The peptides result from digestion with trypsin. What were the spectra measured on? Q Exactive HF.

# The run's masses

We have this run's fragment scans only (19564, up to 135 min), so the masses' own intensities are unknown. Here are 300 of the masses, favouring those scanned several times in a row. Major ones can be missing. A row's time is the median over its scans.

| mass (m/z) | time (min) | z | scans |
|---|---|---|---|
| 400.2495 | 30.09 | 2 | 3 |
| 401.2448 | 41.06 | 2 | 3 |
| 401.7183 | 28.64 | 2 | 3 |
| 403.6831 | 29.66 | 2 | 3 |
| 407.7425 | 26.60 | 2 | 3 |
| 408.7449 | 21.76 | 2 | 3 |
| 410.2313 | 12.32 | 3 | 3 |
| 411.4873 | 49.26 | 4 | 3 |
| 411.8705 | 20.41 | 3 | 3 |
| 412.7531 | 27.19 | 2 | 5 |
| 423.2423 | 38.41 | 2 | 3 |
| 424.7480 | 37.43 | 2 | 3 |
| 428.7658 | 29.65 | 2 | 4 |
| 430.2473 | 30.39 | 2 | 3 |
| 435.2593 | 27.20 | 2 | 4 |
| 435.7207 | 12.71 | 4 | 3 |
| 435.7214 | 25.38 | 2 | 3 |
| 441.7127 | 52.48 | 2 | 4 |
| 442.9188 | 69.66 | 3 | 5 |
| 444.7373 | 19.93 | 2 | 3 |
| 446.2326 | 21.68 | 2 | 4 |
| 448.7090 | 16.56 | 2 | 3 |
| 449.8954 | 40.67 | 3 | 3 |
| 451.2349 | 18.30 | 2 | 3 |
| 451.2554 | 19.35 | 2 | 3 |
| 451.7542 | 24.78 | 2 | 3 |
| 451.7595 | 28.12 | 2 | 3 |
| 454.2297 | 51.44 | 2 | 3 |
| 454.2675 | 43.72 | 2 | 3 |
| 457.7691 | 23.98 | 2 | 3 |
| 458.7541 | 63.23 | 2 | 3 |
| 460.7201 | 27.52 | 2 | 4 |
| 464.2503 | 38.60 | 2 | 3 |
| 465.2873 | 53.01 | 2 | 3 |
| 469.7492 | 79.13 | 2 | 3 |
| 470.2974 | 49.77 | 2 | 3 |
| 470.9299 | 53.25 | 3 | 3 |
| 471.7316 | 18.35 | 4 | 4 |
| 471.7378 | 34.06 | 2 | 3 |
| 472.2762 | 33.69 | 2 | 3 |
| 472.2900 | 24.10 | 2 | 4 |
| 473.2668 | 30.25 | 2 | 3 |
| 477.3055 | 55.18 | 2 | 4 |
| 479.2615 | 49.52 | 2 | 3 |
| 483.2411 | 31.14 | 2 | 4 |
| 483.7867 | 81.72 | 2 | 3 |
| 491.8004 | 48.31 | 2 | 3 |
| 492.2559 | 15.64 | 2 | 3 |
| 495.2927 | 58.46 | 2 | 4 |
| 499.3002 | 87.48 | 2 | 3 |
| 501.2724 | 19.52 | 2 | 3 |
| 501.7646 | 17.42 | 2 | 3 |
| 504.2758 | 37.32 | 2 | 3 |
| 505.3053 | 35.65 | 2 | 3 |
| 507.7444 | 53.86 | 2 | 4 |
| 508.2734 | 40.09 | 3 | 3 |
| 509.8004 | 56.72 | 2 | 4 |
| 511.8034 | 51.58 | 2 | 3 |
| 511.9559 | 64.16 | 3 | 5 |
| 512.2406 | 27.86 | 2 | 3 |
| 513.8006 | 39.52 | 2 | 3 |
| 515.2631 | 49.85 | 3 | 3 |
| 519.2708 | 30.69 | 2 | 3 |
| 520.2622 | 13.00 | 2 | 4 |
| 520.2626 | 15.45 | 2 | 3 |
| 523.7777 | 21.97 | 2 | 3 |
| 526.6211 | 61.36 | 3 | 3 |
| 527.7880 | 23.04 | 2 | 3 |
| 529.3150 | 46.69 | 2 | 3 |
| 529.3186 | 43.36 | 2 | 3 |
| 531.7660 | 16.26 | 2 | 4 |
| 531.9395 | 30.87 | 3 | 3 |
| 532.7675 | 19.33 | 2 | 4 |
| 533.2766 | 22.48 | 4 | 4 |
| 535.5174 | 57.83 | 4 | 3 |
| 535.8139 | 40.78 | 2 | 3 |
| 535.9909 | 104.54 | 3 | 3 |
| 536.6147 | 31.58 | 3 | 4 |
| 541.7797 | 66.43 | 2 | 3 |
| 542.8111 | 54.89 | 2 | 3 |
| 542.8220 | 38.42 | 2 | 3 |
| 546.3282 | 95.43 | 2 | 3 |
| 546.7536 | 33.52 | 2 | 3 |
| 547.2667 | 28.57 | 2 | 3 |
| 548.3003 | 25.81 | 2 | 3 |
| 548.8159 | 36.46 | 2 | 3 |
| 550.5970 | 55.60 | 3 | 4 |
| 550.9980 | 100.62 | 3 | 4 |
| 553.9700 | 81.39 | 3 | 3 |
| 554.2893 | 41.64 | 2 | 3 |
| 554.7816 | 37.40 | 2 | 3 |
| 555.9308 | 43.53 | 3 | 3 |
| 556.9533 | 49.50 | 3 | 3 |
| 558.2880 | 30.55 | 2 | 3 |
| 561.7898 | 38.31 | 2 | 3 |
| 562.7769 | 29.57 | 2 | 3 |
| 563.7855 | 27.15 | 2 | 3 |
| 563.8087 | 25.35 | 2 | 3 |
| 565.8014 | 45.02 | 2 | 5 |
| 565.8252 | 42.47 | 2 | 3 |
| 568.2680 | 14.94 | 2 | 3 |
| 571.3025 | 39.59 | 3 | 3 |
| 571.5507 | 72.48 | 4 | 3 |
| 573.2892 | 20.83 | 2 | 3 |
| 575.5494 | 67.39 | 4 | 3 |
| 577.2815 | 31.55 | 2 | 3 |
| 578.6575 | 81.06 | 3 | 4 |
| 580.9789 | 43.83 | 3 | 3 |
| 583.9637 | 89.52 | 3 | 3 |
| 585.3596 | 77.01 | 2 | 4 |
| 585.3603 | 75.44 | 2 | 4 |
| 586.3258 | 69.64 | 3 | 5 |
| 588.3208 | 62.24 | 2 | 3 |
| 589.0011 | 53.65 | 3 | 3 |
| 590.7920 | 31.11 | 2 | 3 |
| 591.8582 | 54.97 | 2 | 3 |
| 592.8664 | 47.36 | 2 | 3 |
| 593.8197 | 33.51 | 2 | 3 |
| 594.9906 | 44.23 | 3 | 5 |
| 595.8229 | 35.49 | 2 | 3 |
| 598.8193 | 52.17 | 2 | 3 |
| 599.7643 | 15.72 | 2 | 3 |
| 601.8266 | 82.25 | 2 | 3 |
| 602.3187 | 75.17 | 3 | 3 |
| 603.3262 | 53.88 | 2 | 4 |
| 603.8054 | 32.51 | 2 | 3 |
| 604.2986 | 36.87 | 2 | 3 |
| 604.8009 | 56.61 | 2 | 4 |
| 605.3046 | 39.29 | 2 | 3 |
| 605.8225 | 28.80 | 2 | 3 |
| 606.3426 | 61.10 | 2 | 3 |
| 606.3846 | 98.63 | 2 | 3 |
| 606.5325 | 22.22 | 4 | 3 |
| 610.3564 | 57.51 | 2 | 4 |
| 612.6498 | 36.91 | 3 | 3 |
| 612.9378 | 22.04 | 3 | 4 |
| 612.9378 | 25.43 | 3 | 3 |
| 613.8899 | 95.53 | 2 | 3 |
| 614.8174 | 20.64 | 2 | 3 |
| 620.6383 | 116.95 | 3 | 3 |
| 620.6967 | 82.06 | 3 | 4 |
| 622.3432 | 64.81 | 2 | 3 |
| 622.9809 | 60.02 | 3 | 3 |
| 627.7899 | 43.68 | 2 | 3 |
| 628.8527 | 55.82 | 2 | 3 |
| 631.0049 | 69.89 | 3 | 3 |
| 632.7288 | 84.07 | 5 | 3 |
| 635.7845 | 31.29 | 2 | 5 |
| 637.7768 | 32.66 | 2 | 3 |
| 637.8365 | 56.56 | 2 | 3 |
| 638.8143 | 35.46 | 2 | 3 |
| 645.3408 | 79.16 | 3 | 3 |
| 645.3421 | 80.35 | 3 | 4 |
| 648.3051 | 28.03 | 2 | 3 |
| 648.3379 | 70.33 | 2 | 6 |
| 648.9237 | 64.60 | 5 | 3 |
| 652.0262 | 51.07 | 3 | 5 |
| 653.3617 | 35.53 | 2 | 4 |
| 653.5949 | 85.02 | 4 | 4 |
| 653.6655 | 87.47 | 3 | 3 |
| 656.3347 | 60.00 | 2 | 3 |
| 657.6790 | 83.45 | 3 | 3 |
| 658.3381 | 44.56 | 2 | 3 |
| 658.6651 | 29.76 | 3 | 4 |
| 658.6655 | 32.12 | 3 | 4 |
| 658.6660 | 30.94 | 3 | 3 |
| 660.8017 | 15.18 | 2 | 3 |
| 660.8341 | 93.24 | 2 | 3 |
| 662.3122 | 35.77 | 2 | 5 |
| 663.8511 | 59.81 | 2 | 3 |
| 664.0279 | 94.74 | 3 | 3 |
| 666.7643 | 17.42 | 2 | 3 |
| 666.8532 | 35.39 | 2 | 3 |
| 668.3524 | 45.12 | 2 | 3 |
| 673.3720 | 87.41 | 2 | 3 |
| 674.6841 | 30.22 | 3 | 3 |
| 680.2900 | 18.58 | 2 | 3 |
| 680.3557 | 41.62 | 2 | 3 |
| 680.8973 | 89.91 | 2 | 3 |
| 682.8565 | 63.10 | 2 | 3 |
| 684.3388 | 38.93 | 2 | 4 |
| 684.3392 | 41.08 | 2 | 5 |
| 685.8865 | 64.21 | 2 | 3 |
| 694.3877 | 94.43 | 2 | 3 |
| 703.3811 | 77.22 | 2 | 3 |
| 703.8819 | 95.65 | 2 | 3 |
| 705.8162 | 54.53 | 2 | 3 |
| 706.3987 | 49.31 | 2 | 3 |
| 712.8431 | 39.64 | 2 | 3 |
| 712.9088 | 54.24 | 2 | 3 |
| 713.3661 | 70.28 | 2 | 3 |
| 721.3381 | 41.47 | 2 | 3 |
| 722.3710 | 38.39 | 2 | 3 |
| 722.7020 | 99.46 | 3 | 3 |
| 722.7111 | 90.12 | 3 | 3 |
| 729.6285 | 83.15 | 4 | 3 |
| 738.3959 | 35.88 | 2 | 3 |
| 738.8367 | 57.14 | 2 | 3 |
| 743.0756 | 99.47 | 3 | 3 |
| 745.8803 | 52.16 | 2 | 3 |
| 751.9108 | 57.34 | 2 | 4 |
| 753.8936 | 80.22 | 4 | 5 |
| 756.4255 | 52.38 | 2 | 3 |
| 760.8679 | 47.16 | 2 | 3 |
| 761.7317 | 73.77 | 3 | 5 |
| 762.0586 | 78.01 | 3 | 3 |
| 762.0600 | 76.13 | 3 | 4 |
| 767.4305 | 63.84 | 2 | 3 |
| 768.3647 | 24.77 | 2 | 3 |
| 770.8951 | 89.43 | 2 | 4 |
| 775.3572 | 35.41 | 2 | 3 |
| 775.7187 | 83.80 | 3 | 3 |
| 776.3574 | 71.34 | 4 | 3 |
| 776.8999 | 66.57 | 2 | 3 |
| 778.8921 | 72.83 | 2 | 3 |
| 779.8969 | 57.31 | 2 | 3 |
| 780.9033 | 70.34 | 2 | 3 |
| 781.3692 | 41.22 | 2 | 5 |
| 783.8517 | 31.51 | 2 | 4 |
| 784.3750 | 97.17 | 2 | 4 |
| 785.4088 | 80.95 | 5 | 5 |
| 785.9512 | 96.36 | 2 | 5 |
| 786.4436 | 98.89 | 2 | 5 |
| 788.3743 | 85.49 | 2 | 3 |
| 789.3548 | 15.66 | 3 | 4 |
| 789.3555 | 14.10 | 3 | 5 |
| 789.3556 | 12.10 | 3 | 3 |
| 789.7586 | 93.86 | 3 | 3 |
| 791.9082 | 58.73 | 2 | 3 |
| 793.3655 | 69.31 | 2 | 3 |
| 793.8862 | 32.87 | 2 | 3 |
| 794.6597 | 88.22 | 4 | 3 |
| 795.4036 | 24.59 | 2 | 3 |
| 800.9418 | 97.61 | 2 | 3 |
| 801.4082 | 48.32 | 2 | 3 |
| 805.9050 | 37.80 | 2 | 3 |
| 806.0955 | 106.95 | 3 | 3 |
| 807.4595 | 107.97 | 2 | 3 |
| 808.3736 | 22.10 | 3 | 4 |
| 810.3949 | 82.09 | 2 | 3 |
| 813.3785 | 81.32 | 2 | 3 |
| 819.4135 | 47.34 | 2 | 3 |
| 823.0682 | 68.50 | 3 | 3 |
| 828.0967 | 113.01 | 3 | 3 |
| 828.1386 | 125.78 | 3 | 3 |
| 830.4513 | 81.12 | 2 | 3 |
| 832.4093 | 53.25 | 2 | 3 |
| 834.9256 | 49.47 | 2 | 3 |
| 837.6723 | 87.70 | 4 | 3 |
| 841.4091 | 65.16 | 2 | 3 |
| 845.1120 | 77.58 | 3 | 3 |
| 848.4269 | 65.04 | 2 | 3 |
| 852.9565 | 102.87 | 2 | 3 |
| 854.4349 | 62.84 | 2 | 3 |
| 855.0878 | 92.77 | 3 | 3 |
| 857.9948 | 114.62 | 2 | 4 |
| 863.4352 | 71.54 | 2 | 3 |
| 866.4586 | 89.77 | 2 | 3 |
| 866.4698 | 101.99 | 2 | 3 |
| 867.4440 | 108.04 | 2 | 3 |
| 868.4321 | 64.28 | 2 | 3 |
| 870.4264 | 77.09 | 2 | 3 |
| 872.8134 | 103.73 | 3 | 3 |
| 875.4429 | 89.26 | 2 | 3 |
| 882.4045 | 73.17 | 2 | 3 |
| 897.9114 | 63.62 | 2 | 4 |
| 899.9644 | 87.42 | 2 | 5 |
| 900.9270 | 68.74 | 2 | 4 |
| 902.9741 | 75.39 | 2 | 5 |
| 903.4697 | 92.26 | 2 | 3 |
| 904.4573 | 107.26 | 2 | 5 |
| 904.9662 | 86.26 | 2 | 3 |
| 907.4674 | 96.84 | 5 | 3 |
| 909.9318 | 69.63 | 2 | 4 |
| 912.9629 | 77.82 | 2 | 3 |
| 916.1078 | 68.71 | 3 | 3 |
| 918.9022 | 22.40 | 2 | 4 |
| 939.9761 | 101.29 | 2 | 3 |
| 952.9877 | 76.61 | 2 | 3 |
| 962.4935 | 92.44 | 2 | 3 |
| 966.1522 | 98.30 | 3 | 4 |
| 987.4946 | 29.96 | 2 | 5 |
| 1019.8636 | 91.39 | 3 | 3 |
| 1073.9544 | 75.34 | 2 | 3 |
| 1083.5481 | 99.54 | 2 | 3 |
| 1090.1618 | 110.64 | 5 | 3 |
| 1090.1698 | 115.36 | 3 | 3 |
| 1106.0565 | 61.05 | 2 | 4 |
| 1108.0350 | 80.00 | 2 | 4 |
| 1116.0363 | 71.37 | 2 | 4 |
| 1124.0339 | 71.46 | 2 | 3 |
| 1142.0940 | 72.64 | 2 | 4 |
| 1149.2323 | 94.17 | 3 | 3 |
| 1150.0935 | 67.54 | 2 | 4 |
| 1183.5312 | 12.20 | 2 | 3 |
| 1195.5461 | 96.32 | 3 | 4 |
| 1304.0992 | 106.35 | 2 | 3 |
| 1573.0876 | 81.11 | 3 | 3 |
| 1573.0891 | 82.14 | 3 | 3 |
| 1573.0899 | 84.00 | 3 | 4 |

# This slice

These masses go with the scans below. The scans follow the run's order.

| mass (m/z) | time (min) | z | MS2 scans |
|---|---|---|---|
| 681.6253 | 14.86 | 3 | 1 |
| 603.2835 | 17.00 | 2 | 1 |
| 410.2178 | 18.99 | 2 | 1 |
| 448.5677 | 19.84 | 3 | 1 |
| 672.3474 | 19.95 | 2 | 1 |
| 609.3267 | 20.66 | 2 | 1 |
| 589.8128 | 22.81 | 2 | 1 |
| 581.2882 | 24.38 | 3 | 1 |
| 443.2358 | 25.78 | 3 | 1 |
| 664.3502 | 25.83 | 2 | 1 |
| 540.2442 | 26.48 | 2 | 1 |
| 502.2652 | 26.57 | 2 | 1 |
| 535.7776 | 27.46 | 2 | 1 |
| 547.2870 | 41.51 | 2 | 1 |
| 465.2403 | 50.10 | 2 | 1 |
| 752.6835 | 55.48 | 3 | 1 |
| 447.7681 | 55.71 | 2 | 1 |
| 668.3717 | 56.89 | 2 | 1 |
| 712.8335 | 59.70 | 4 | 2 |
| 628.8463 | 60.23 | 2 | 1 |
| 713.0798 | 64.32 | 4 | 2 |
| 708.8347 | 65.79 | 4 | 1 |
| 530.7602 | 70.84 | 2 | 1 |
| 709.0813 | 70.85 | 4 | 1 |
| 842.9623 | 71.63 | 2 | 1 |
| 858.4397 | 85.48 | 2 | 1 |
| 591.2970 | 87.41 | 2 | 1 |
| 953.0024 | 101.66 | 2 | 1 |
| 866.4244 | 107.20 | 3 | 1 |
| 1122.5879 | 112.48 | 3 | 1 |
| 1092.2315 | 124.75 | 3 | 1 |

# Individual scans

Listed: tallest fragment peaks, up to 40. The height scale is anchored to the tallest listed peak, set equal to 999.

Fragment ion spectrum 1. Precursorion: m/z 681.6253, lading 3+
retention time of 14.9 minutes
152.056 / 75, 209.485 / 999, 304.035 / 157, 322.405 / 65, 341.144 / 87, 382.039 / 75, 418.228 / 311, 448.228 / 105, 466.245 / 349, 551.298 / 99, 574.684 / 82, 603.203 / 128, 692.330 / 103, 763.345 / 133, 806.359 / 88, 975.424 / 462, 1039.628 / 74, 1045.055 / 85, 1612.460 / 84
Match: HSLGAPENM(ox)DPDSEEPSSK 90%
Peak annotations:
PEN internal: 341.144
y4+: 418.228
b5-H2O+: 448.228
PENM(ox)D internal: 603.203
b7+: 692.330
y7+: 763.345
y9+: 975.424

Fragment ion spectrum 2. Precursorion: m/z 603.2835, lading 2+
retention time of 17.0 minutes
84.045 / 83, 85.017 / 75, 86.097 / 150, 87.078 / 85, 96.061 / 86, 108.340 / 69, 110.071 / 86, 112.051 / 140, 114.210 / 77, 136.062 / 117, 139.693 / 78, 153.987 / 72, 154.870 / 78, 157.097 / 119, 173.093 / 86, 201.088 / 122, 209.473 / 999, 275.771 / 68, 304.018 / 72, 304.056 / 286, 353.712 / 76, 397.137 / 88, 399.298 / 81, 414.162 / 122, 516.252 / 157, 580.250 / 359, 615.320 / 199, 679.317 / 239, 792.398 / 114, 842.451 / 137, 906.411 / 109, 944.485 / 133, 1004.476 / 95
Match: SPDNLVSGM(ox)NR 90%
Peak annotations:
immonium L/I: 86.097
a2+: 157.097
b4-NH3+: 397.137
b4+: 414.162
y5-CH4SO+: 516.252
y5+: 580.250
y6-CH4SO+: 615.320
y6+: 679.317
y7+: 792.398
y8-CH4SO+: 842.451

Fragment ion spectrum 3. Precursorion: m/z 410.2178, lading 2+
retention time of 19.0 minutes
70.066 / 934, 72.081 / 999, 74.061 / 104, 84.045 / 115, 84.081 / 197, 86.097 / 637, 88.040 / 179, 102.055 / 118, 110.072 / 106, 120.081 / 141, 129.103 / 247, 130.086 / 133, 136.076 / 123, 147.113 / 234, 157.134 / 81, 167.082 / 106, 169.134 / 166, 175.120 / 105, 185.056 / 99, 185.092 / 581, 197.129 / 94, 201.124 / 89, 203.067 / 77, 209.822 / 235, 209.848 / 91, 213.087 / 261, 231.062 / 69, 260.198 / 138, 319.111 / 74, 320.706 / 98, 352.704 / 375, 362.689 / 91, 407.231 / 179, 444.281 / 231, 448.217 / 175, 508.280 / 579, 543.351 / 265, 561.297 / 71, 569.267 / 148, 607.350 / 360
Match: DPVTM(ox)LK 99%
Peak annotations:
immonium P: 70.066
immonium V: 72.081
immonium T: 74.061
immonium K-NH3: 84.081
immonium L/I: 86.097
a1+: 88.040
y1-H2O+: 129.103
y1-NH3+: 130.086
y1+: 147.113
PV-CO internal: 169.134
a2+: 185.092
PV internal: 197.129
VT internal: 201.124
b2+: 213.087
y2+: 260.198
y6-CH4SO++: 320.706
y6++: 352.704
y3+: 407.231
y4-CH4SO+: 444.281
y4+: 508.280
y5-CH4SO+: 543.351
y5+: 607.350

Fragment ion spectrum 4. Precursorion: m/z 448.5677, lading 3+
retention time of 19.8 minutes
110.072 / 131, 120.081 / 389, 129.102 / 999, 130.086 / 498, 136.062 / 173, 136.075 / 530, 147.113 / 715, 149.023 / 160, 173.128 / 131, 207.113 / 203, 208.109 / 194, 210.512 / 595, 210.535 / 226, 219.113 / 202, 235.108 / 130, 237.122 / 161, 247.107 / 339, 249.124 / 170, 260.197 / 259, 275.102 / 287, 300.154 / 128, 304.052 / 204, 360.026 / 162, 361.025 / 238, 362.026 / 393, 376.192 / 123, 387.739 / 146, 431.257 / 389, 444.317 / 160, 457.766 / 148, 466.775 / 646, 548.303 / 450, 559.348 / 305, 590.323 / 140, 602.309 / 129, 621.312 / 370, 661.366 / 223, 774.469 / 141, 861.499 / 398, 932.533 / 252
Match: M(ox)TYASSKDALLK 99%
Peak annotations:
y1-H2O+: 129.102
y1-NH3+: 130.086
immonium Y: 136.075
y1+: 147.113
YA-CO internal: 207.113
YA internal: 235.108
y2+: 260.197
DAL internal: 300.154
y7++: 387.739
y8++: 431.257
y4+: 444.317
y9-H2O++: 457.766
y9++: 466.775
y10++: 548.303
y5+: 559.348
y11-NH3++: 590.323
y7+: 774.469
y8+: 861.499
y9+: 932.533

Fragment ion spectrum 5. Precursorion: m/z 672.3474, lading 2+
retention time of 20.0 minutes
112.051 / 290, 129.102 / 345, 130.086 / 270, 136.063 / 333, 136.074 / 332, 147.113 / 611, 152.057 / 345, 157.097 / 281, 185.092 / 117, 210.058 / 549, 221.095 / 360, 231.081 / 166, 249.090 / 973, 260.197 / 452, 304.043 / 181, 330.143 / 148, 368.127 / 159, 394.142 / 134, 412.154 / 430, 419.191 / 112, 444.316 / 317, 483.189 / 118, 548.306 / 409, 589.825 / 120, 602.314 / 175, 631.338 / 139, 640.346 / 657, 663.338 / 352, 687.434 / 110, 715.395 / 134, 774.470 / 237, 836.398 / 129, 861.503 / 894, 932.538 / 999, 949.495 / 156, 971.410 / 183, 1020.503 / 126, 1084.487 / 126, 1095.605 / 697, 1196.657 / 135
Same neutral mass as scan 4, at another charge and at about the same time. Shared peaks include scan 4's y1+, y2+, y4+, y7+, y8+, y9+ and y10++.
Match: M(ox)TYASSKDALLK 99%
Peak annotations:
y1-H2O+: 129.102
y1-NH3+: 130.086
immonium Y: 136.074
y1+: 147.113
b2-CH4SO+: 185.092
a2+: 221.095
b2-H2O+: 231.081
b2+: 249.090
y2+: 260.197
b3-H2O+: 394.142
b3+: 412.154
b4-CH4SO+: 419.191
y4+: 444.316
b4+: 483.189
y10++: 548.306
y11-H2O++: 589.825
precursor-CH4SO++: 640.346
precursor-H2O++: 663.338
y6+: 687.434
y7+: 774.470
y8+: 861.503
y9+: 932.538
b9+: 971.410
b10-CH4SO+: 1020.503
b10+: 1084.487
y10+: 1095.605
y11+: 1196.657

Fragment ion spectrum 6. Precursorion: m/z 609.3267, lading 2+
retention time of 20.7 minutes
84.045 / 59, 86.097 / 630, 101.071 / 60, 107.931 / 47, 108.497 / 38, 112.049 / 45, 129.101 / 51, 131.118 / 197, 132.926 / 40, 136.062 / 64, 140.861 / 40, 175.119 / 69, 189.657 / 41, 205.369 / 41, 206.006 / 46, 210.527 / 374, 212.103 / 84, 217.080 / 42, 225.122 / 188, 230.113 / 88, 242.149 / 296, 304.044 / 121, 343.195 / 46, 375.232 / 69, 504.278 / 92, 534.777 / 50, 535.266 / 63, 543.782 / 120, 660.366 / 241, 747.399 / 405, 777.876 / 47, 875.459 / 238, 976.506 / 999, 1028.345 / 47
Match: IQTQSGVESIR 99%
Peak annotations:
immonium E-H2O: 84.045
immonium L/I: 86.097
immonium Q: 101.071
y1+: 175.119
QT-H2O internal: 212.103
ES internal: 217.080
b2-NH3+: 225.122
QT internal: 230.113
b2+: 242.149
b3+: 343.195
y3+: 375.232
y4+: 504.278
y10-H2O++: 543.782
y6+: 660.366
y7+: 747.399
y8+: 875.459
y9+: 976.506

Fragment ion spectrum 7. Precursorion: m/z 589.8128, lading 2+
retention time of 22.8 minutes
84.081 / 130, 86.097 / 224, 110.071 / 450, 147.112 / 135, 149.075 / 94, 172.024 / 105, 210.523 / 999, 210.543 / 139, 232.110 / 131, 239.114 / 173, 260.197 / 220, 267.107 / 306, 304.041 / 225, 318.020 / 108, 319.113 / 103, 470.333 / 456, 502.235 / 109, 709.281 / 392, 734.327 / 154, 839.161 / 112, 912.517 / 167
Match: HEGGGGVDPLLK 90%
Peak annotations:
immonium K-NH3: 84.081
immonium L/I: 86.097
immonium H: 110.071
y1+: 147.112
a2+: 239.114
y2+: 260.197
b2+: 267.107
y4+: 470.333
b8+: 709.281
y10+: 912.517

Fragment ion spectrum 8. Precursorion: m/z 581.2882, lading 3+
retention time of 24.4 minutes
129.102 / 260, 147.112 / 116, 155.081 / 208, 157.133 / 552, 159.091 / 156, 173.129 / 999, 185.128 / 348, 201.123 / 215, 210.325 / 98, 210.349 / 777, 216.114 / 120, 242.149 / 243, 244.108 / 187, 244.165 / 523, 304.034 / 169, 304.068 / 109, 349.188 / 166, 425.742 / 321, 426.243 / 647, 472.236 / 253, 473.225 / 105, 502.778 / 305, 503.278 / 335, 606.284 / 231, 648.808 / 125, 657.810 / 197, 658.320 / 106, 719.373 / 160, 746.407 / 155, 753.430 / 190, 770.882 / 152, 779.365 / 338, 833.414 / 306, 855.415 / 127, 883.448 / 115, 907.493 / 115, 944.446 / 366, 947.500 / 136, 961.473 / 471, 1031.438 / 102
Match: LAGWTDNTHTATAGTPK 90%
Peak annotations:
y1-H2O+: 129.102
y1+: 147.112
a2+: 157.133
immonium W: 159.091
b2+: 185.128
b3+: 242.149
y2+: 244.165
y13-H2O++: 648.808
y13++: 657.810
y8+: 746.407
y15++: 779.365
Probably mixed in: TVQNIQEAMK [z=2] - b2+ 201.123, y3+ 349.188, y6+ 719.373, y7+ 833.414, y8+ 961.473

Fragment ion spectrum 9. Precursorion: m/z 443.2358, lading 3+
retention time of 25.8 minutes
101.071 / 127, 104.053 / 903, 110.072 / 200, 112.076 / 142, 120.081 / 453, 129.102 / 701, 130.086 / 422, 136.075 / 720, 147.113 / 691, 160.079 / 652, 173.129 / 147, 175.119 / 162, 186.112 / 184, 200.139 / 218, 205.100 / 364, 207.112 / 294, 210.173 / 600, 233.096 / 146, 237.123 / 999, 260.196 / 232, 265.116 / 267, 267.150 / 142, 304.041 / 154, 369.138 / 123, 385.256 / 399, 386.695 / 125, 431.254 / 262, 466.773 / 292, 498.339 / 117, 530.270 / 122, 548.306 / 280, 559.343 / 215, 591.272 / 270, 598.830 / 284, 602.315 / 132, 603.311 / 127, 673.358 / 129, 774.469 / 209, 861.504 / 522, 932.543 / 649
Relative to scan 5, the neutral mass is about 15.99 Da lighter. Recurring here: that scan's y1+, y2+, y7+, y8+, y9+ and y10++. Moved by the same mass: scan 5's b2+ to 233.096.
Match: MTYASSKDALLK 99%
Peak annotations:
immonium M: 104.053
y1-H2O+: 129.102
y1-NH3+: 130.086
immonium Y: 136.075
y1+: 147.113
a2+: 205.100
b2+: 233.096
TY-CO internal: 237.123
y2+: 260.196
TY internal: 265.116
y8++: 431.254
y9++: 466.773
y10++: 548.306
y5+: 559.343
y11++: 598.830
y7+: 774.469
y8+: 861.504
y9+: 932.543

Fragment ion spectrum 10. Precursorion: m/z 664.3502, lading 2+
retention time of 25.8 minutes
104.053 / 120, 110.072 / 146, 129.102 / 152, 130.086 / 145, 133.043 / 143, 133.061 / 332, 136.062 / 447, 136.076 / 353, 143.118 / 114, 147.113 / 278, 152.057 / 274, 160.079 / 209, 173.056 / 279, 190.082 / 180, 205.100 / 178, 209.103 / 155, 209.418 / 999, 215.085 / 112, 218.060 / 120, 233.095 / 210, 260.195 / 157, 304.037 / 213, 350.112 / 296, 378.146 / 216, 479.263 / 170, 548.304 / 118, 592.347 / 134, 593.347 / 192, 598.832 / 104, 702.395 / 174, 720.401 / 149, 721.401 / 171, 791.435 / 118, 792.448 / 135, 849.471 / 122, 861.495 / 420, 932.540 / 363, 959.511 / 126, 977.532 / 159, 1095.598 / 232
Same neutral mass as scan 9, in a different charge state and at about the same time. Recurring here: that scan's b2+, y1+, y2+, y8+, y9+, y10++ and y11++.
Match: MTYASSKDALLK 99%
Peak annotations:
immonium M: 104.053
y1-H2O+: 129.102
y1-NH3+: 130.086
immonium Y: 136.076
y1+: 147.113
a2+: 205.100
b2-H2O+: 215.085
b2+: 233.095
y2+: 260.195
b3-H2O+: 378.146
y10++: 548.304
y11++: 598.832
y8+: 861.495
y9+: 932.540
y10+: 1095.598

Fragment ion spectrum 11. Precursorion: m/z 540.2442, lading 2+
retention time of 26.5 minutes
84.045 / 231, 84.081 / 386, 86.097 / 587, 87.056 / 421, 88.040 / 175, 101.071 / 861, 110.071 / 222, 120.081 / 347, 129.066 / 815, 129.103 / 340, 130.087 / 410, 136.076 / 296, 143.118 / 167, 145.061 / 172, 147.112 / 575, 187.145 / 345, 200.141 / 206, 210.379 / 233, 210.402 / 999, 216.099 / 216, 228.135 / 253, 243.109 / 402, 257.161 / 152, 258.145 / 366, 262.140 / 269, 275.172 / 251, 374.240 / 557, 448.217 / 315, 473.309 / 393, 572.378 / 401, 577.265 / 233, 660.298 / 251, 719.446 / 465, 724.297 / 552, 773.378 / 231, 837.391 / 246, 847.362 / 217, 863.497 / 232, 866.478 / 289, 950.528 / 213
Match: AGNLM(ox)EWDK 99%
Peak annotations:
immonium E-H2O: 84.045
immonium K-NH3: 84.081
immonium L/I: 86.097
immonium N: 87.056
immonium D: 88.040
a2+: 101.071
b2+: 129.066
y1-H2O+: 129.103
y1-NH3+: 130.087
y1+: 147.112
b3+: 243.109
y2+: 262.140
y3+: 448.217
y4+: 577.265
y5-CH4SO+: 660.298
y5+: 724.297
y6+: 837.391
Probably mixed in: GASGSFVVVQK [z=2] - b3+ 216.099, y2+ 275.172, y3+ 374.240, y4+ 473.309, y5+ 572.378, y6+ 719.446, y8+ 863.497, y9+ 950.528

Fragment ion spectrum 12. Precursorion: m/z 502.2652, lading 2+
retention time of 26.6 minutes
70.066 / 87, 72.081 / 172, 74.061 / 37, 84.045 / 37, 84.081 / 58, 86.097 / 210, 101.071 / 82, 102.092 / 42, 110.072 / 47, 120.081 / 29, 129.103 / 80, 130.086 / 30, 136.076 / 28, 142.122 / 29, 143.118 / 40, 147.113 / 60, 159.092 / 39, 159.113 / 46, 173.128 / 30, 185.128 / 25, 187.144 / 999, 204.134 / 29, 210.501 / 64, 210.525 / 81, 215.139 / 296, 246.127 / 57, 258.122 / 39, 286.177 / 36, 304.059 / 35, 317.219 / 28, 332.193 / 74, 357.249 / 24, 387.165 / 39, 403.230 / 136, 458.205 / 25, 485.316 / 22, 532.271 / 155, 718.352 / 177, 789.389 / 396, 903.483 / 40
Match: TLAWEAGQK 99%
Peak annotations:
a1+: 74.061
immonium E-H2O: 84.045
immonium K-NH3: 84.081
immonium L/I: 86.097
immonium Q: 101.071
y1-H2O+: 129.103
y1-NH3+: 130.086
y1+: 147.113
immonium W: 159.092
LA internal: 185.128
a2+: 187.144
b2+: 215.139
AW internal: 258.122
b3+: 286.177
y3+: 332.193
AWE internal: 387.165
y4+: 403.230
AWEA internal: 458.205
y5+: 532.271
y6+: 718.352
y7+: 789.389

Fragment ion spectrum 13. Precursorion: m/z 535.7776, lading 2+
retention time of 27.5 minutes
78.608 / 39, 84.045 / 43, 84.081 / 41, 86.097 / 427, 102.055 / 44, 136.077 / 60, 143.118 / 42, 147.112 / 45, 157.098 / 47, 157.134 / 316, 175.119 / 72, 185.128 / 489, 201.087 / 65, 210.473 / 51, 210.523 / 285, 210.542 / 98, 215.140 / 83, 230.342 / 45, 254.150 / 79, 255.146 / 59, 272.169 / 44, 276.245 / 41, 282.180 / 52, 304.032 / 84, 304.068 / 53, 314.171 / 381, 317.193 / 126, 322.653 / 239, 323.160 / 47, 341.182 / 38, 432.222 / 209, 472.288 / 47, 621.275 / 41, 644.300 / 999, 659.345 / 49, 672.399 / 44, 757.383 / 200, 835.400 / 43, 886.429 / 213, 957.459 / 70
Match: LAELPDDAAR 99%
Peak annotations:
immonium E-H2O: 84.045
immonium L/I: 86.097
immonium E: 102.055
a2+: 157.134
y1+: 175.119
b2+: 185.128
AE internal: 201.087
b3+: 314.171
y3+: 317.193
y6++: 322.653
y4+: 432.222
y6+: 644.300
y7+: 757.383
y8+: 886.429
y9+: 957.459

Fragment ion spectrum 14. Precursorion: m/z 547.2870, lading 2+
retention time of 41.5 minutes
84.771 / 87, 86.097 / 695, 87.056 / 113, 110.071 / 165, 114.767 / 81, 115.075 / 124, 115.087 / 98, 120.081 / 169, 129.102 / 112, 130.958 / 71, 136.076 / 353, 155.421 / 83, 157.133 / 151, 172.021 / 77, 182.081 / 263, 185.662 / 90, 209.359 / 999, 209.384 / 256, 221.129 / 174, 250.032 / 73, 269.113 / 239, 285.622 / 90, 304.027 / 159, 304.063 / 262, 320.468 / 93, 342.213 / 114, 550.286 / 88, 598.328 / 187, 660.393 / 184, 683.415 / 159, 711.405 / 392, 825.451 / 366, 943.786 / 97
Match: AAARDLLNSY 90%
Peak annotations:
immonium L/I: 86.097
immonium N: 87.056
a2+: 115.087
immonium Y: 136.076
y1+: 182.081
y2+: 269.113
b6+: 598.328
a7+: 683.415
b7+: 711.405
b8+: 825.451

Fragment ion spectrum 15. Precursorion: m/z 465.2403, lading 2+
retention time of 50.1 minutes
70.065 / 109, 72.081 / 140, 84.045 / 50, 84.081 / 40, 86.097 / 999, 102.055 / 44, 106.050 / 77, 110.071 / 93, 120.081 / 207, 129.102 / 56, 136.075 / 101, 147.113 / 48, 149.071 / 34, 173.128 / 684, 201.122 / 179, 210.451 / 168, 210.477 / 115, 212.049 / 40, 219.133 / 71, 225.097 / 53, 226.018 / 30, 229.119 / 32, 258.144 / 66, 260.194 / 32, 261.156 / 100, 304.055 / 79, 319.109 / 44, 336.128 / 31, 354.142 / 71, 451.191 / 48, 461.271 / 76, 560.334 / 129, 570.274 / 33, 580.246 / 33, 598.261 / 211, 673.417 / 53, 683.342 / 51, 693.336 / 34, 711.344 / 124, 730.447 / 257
Match: HSEPFLLS 99%
Peak annotations:
immonium P: 70.065
immonium E-H2O: 84.045
immonium L/I: 86.097
immonium E: 102.055
y1+: 106.050
immonium H: 110.071
immonium F: 120.081
y2-H2O+: 201.122
y2+: 219.133
b2+: 225.097
b3-H2O+: 336.128
b3+: 354.142
b4+: 451.191
y4-H2O+: 461.271
b5-H2O+: 580.246
b5+: 598.261
b6-H2O+: 693.336
b6+: 711.344

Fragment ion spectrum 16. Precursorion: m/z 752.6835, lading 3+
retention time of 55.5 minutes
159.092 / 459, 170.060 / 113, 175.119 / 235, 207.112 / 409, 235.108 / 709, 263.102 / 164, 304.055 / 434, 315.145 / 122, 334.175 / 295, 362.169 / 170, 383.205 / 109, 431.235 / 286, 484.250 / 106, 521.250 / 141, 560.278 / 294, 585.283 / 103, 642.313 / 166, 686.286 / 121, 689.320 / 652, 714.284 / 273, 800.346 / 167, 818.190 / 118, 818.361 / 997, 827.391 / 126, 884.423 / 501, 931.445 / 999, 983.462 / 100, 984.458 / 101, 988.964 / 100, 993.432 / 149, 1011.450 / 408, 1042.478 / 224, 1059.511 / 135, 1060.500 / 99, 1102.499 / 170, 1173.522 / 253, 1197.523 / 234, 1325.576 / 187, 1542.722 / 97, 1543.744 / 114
Match: FDQADHPSLWQLEEEQQR 99%
Peak annotations:
immonium W: 159.092
y1+: 175.119
a2+: 235.108
b2+: 263.102
WQ internal: 315.145
y3+: 431.235
y8-H2O++: 521.250
y4+: 560.278
a6+: 686.286
y5+: 689.320
b6+: 714.284
y6-H2O+: 800.346
y6+: 818.361
y7+: 931.445
a9+: 983.462
a9+ M+1: 984.458
y16-NH3++: 988.964
b9-H2O+: 993.432
b9+: 1011.450
y8-NH3+: 1042.478
y8+: 1059.511
b10+: 1197.523
b11+: 1325.576

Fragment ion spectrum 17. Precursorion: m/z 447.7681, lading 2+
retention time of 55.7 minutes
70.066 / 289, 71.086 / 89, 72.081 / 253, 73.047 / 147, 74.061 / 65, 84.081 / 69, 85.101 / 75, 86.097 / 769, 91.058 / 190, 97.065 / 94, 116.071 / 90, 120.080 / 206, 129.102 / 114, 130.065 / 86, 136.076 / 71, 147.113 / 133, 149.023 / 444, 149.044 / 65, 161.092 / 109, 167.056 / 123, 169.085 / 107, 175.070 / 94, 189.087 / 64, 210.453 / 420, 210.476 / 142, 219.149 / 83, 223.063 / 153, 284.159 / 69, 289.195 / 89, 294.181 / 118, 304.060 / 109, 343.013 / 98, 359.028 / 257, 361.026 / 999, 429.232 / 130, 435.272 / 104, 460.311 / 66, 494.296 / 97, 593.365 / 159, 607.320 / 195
Match: STIVSIFK 85%
Peak annotations:
immonium V: 72.081
immonium T: 74.061
immonium K-NH3: 84.081
immonium L/I: 86.097
immonium F: 120.080
y1-H2O+: 129.102
y1+: 147.113
a2+: 161.092
b2+: 189.087
b3-H2O+: 284.159
y2+: 294.181
y4+: 494.296
y5+: 593.365

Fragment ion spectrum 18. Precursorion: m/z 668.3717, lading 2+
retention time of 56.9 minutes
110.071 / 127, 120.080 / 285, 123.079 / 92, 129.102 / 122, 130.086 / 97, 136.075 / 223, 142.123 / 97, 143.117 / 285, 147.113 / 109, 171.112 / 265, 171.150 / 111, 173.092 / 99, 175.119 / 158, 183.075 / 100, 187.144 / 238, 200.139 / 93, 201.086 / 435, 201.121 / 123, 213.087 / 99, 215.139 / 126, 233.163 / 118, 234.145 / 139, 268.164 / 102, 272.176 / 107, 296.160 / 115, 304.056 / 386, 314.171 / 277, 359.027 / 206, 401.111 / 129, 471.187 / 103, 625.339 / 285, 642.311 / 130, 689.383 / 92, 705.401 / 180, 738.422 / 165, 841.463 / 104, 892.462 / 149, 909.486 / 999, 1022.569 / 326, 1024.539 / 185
Match: EALIGNIAEHLR 99%
Peak annotations:
immonium H: 110.071
IG-CO internal: 143.117
IG internal: 171.112
a2+: 173.092
y1+: 175.119
b2-H2O+: 183.075
b2+: 201.086
b3-H2O+: 296.160
b3+: 314.171
y5+: 625.339
y6+: 738.422
y8-NH3+: 892.462
y8+: 909.486
y9+: 1022.569

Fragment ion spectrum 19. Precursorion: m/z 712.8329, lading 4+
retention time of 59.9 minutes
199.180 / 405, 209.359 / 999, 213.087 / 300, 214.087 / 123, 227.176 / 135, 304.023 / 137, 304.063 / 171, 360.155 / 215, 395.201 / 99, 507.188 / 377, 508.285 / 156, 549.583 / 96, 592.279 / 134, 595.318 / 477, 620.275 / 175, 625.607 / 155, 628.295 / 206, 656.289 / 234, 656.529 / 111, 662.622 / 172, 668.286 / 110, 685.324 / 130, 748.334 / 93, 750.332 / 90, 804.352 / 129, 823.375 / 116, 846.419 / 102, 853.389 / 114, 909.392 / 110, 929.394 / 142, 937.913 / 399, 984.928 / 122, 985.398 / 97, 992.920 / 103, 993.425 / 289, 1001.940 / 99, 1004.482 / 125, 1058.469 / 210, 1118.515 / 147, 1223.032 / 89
Match: IIPDFM(ox)IQGGDFENHNGTGGHSIYGR 99%
Peak annotations:
a2+: 199.180
PD internal: 213.087
b2+: 227.176
PDF internal: 360.155
y3+: 395.201
PDFM(ox) internal: 507.188
y4+: 508.285
y5+: 595.318
PDFM(ox)I internal: 620.275
y18+++: 625.607
y12++: 628.295
y24++++: 656.289
y19+++: 668.286
y13++: 685.324
PDFM(ox)IQ internal: 748.334
y15++: 823.375
y8+: 846.419
y17++: 909.392
y18-NH3++: 929.394
y18++: 937.913
y19-H2O++: 992.920
b18-NH3++: 993.425
b18++: 1001.940
y10+: 1004.482
y20++: 1058.469
y11+: 1118.515

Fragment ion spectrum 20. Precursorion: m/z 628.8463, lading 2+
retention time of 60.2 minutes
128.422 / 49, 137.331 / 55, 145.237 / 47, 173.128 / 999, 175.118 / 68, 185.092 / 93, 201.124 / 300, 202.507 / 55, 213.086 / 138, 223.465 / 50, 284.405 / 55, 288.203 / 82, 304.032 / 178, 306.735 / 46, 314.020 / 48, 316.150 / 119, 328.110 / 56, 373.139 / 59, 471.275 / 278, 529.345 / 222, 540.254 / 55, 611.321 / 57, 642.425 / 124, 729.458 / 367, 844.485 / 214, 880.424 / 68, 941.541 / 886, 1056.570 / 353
Match: SIDPDSIQLIR 99%
Peak annotations:
a2+: 173.128
y1+: 175.118
DP-CO internal: 185.092
b2+: 201.124
DP internal: 213.086
y2+: 288.203
b3+: 316.150
y8++: 471.275
y4+: 529.345
y5+: 642.425
y6+: 729.458
y7+: 844.485
y8+: 941.541
y9+: 1056.570

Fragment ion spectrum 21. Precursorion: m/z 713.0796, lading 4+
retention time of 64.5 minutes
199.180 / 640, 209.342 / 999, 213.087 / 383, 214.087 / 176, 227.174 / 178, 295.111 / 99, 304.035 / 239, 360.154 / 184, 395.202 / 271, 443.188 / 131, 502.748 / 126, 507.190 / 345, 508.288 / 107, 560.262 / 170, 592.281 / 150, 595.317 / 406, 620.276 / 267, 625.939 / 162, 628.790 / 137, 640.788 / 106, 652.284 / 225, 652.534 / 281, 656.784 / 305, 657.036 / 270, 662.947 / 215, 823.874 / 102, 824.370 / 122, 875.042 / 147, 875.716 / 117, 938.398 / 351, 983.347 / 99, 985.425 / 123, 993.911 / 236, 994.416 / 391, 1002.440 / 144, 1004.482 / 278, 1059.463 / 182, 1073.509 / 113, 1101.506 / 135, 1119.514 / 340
Relative to scan 19, the neutral mass is about 0.99 Da heavier. Shared peaks include scan 19's b2+, y3+, y4+, y5+ and y10+. Shifted by that mass, divided by the ion's charge: that scan's b18++ to 1002.440, y11+ to 1119.514, y12++ to 628.790, y15++ to 823.874, y18++ to 938.398.
Match: IIPDFM(ox)IQGGDFENHN(deam)GTGGHSIYGR 90%
Peak annotations:
a2+: 199.180
PD internal: 213.087
b2+: 227.174
FM(ox) internal: 295.111
PDF internal: 360.154
y3+: 395.202
y10++: 502.748
PDFM(ox) internal: 507.190
y4+: 508.288
y11++: 560.262
y5+: 595.317
y12-NH3++: 620.276
y18+++: 625.939
y12++: 628.790
y15++: 823.874
y15++ M+1: 824.370
y24+++: 875.042
y18++: 938.398
b18++: 1002.440
y10+: 1004.482
b20++: 1059.463
y11-H2O+: 1101.506
y11+: 1119.514

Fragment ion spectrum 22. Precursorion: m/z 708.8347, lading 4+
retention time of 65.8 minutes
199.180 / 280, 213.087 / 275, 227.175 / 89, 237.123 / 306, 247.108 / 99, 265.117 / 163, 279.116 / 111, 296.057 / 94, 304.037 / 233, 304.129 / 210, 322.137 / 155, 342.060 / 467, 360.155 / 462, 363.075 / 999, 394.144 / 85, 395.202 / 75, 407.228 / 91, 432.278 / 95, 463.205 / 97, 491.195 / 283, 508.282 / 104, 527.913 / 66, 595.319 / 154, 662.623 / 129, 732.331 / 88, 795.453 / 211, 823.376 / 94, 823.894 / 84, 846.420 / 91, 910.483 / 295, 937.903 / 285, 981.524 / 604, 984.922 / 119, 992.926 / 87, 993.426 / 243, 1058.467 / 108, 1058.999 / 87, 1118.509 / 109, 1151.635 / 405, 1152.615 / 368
Compared with scan 19, the neutral mass is about 15.99 Da lighter. Shared peaks include scan 19's b2+, y3+, y4+, y5+, y8+, y15++, y18++ and y20++.
Match: IIPDFMIQGGDFENHNGTGGHSIYGR 90%
Peak annotations:
a2+: 199.180
b2+: 227.175
y3+: 395.202
y4+: 508.282
y5+: 595.319
y15++: 823.376
y8+: 846.420
y18++: 937.903
y19-H2O++: 992.926
y19-NH3++: 993.426
y20++: 1058.467

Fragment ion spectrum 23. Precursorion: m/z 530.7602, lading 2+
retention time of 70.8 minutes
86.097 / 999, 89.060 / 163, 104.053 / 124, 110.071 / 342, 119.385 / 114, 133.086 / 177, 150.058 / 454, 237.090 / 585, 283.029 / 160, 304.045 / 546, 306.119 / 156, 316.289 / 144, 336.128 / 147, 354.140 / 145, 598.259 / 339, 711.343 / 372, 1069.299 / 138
Against scan 15, this peptide measures about 131.04 Da heavier. Recurring here: scan 15's b3+, b5+ and b6+. Moved by the same mass: scan 15's y1+ to 237.090 (y2+ here).
Match: HSEPFLLSM 99%
Peak annotations:
immonium L/I: 86.097
immonium M: 104.053
immonium H: 110.071
y1+: 150.058
y2+: 237.090
b3-H2O+: 336.128
b3+: 354.140
b5+: 598.259
b6+: 711.343

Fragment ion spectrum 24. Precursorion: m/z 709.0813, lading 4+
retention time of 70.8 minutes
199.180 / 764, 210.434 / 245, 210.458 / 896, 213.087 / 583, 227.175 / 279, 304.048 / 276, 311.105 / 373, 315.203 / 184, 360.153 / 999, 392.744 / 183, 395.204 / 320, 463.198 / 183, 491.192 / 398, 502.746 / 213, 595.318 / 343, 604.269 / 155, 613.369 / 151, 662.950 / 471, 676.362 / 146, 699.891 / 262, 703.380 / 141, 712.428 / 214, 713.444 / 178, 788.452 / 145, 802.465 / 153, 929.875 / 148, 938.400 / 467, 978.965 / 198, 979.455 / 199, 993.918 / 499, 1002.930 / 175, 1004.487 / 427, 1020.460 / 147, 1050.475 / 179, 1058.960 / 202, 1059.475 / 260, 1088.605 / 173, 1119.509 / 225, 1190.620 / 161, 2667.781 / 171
Against scan 22, the neutral mass is about 0.99 Da heavier. The peaks in common include scan 22's b2+, y3+ and y5+. Shifted by that mass, divided by the ion's charge: scan 22's y18++ to 938.400, y20++ to 1058.960.
Match: IIPDFMIQGGDFENHN(deam)GTGGHSIYGR 90%
Peak annotations:
a2+: 199.180
b2+: 227.175
PDF internal: 360.153
y3+: 395.204
PDFM internal: 491.192
y10++: 502.746
y5+: 595.318
y18-NH3++: 929.875
y18++: 938.400
y19-NH3++: 993.918
y10+: 1004.487
y20-NH3++: 1050.475
y20++: 1058.960
y11+: 1119.509

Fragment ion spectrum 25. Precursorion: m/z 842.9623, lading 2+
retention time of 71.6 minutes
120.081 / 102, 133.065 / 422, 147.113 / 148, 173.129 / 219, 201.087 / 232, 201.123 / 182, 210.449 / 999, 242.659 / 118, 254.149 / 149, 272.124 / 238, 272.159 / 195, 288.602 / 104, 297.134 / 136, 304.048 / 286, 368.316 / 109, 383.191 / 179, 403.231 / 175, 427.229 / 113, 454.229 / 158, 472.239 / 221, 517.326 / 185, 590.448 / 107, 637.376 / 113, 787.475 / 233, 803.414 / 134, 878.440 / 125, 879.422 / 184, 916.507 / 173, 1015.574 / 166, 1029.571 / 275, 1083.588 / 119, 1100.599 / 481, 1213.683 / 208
Match: SLAEAIANQGNVGSLLK 99%
Peak annotations:
y1+: 147.113
a2+: 173.129
AE internal: 201.087
b2+: 201.123
b3-H2O+: 254.149
AEA internal: 272.124
b3+: 272.159
b4-H2O+: 383.191
IANQ internal: 427.229
b5-H2O+: 454.229
b5+: 472.239
y5+: 517.326
y8+: 787.475
y10+: 1029.571
y11-NH3+: 1083.588
y11+: 1100.599
y12+: 1213.683

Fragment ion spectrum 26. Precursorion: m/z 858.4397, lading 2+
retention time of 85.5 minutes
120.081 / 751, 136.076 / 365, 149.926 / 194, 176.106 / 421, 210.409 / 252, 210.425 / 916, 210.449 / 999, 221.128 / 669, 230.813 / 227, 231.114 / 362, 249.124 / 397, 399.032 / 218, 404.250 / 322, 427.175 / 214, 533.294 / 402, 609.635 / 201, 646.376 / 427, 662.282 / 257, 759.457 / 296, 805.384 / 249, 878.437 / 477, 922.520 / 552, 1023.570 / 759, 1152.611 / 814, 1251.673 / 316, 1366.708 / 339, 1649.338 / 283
Match: FTTDVETYIIESGLK 99%
Peak annotations:
immonium F: 120.081
immonium Y: 136.076
a2+: 221.128
b2-H2O+: 231.114
b2+: 249.124
y4+: 404.250
y5+: 533.294
y6+: 646.376
y7+: 759.457
y8+: 922.520
y9+: 1023.570
y10+: 1152.611
y11+: 1251.673
y12+: 1366.708

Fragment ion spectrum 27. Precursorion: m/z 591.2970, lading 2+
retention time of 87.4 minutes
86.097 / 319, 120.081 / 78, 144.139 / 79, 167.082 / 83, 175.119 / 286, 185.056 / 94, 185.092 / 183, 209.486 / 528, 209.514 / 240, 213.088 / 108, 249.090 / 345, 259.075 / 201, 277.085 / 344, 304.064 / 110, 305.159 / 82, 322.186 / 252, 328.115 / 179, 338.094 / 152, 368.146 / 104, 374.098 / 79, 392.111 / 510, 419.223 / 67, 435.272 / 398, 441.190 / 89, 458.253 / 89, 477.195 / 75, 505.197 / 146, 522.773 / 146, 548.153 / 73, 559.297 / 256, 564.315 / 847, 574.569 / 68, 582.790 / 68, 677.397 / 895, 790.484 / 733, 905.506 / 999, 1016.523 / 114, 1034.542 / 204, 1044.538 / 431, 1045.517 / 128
Match: M(ox)EDLLELFR 99%
Peak annotations:
immonium L/I: 86.097
immonium F: 120.081
y1+: 175.119
b2-CH4SO+: 213.088
a2+: 249.090
b2-H2O+: 259.075
b2+: 277.085
y2-NH3+: 305.159
y2+: 322.186
b3-CH4SO+: 328.115
b3-H2O+: 374.098
b3+: 392.111
y3+: 435.272
b4+: 505.197
precursor-CH4SO++: 559.297
y4+: 564.315
precursor-NH3++: 582.790
y5+: 677.397
y6+: 790.484
y7+: 905.506
y8+: 1034.542

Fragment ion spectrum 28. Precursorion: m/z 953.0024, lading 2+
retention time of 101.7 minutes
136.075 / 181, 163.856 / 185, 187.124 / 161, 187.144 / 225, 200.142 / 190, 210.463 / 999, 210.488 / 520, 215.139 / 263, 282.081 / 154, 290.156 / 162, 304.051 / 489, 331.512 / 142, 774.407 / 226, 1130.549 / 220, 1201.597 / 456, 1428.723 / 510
Match: TLYVGGLAEQVEEEVLR 90%
Peak annotations:
immonium Y: 136.075
a2+: 187.144
b2+: 215.139
y6+: 774.407
y9+: 1130.549
y10+: 1201.597
y13+: 1428.723

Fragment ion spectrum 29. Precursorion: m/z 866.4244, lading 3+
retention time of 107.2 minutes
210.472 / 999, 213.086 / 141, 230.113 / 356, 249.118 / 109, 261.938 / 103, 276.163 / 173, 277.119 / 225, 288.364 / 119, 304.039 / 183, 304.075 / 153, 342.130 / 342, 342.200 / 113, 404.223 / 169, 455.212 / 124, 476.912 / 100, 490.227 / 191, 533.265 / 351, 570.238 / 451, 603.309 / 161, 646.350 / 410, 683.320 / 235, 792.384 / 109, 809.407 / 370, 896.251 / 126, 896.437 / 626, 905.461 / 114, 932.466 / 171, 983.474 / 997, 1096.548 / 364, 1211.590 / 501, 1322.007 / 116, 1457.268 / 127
Match: FEVNISELPDEIDISSYIEQTR 99%
Peak annotations:
PD internal: 213.086
QT internal: 230.113
a2+: 249.118
y2+: 276.163
b2+: 277.119
PDE internal: 342.130
IDI internal: 342.200
y3+: 404.223
ELPD internal: 455.212
b4+: 490.227
y4+: 533.265
PDEID internal: 570.238
b5+: 603.309
y5+: 646.350
PDEIDI internal: 683.320
y6-NH3+: 792.384
y6+: 809.407
y7+: 896.437
b8+: 932.466
y8+: 983.474
y9+: 1096.548
y10+: 1211.590

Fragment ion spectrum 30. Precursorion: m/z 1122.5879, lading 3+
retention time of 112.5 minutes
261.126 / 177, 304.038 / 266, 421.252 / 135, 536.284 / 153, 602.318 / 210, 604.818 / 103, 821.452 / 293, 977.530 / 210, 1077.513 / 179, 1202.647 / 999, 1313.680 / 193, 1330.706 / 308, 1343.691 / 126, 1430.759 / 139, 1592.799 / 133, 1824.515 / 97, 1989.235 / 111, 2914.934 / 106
Match: M(ox)LSQPYLLDPSITLGQYVQPQGVSVVDFVR 90%
Peak annotations:
b2+: 261.126
y3+: 421.252
y4+: 536.284
PYLLD internal: 602.318
y7+: 821.452
y9+: 977.530
b9+: 1077.513
y11+: 1202.647
y12-NH3+: 1313.680
y12+: 1330.706

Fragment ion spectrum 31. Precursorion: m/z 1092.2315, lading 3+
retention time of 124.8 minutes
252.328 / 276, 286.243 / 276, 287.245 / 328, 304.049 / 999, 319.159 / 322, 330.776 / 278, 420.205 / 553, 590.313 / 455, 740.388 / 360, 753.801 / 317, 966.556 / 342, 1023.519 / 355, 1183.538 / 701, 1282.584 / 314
Match: EISPALELLGPIEQQFVQVSDVYEAVTDGK 60%
Peak annotations:
y3+: 319.159
y4+: 420.205
y6+: 590.313
b7+: 740.388
b9+: 966.556
y11+: 1183.538

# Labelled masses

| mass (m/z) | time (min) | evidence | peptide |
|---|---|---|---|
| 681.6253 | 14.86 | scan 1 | HSLGAPENM(ox)DPDSEEPSSK |
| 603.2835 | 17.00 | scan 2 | SPDNLVSGM(ox)NR |
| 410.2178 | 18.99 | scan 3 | DPVTM(ox)LK |
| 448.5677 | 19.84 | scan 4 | M(ox)TYASSKDALLK |
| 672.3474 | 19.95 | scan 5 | M(ox)TYASSKDALLK |
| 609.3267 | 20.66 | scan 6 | IQTQSGVESIR |
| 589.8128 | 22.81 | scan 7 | HEGGGGVDPLLK |
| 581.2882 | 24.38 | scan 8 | LAGWTDNTHTATAGTPK |
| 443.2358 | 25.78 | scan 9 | MTYASSKDALLK |
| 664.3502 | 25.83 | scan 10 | MTYASSKDALLK |
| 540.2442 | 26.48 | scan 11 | AGNLM(ox)EWDK |
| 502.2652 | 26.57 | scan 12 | TLAWEAGQK |
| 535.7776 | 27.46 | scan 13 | LAELPDDAAR |
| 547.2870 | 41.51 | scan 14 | AAARDLLNSY |
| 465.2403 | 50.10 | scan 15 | HSEPFLLS |
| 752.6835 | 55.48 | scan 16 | FDQADHPSLWQLEEEQQR |
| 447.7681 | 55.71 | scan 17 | STIVSIFK |
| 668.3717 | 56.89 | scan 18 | EALIGNIAEHLR |
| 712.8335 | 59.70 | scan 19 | IIPDFM(ox)IQGGDFENHNGTGGHSIYGR |
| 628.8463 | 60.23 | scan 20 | SIDPDSIQLIR |
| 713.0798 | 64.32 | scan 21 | IIPDFM(ox)IQGGDFENHN(deam)GTGGHSIYGR |
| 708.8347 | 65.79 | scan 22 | IIPDFMIQGGDFENHNGTGGHSIYGR |
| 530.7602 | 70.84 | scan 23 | HSEPFLLSM |
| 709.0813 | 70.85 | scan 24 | IIPDFMIQGGDFENHN(deam)GTGGHSIYGR |
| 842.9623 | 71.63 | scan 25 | SLAEAIANQGNVGSLLK |
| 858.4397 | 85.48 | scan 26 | FTTDVETYIIESGLK |
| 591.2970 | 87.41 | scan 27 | M(ox)EDLLELFR |
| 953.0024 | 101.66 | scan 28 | TLYVGGLAEQVEEEVLR |
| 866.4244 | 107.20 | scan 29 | FEVNISELPDEIDISSYIEQTR |
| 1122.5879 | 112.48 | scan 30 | M(ox)LSQPYLLDPSITLGQYVQPQGVSVVDFVR |
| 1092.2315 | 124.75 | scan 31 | EISPALELLGPIEQQFVQVSDVYEAVTDGK (uncertain) |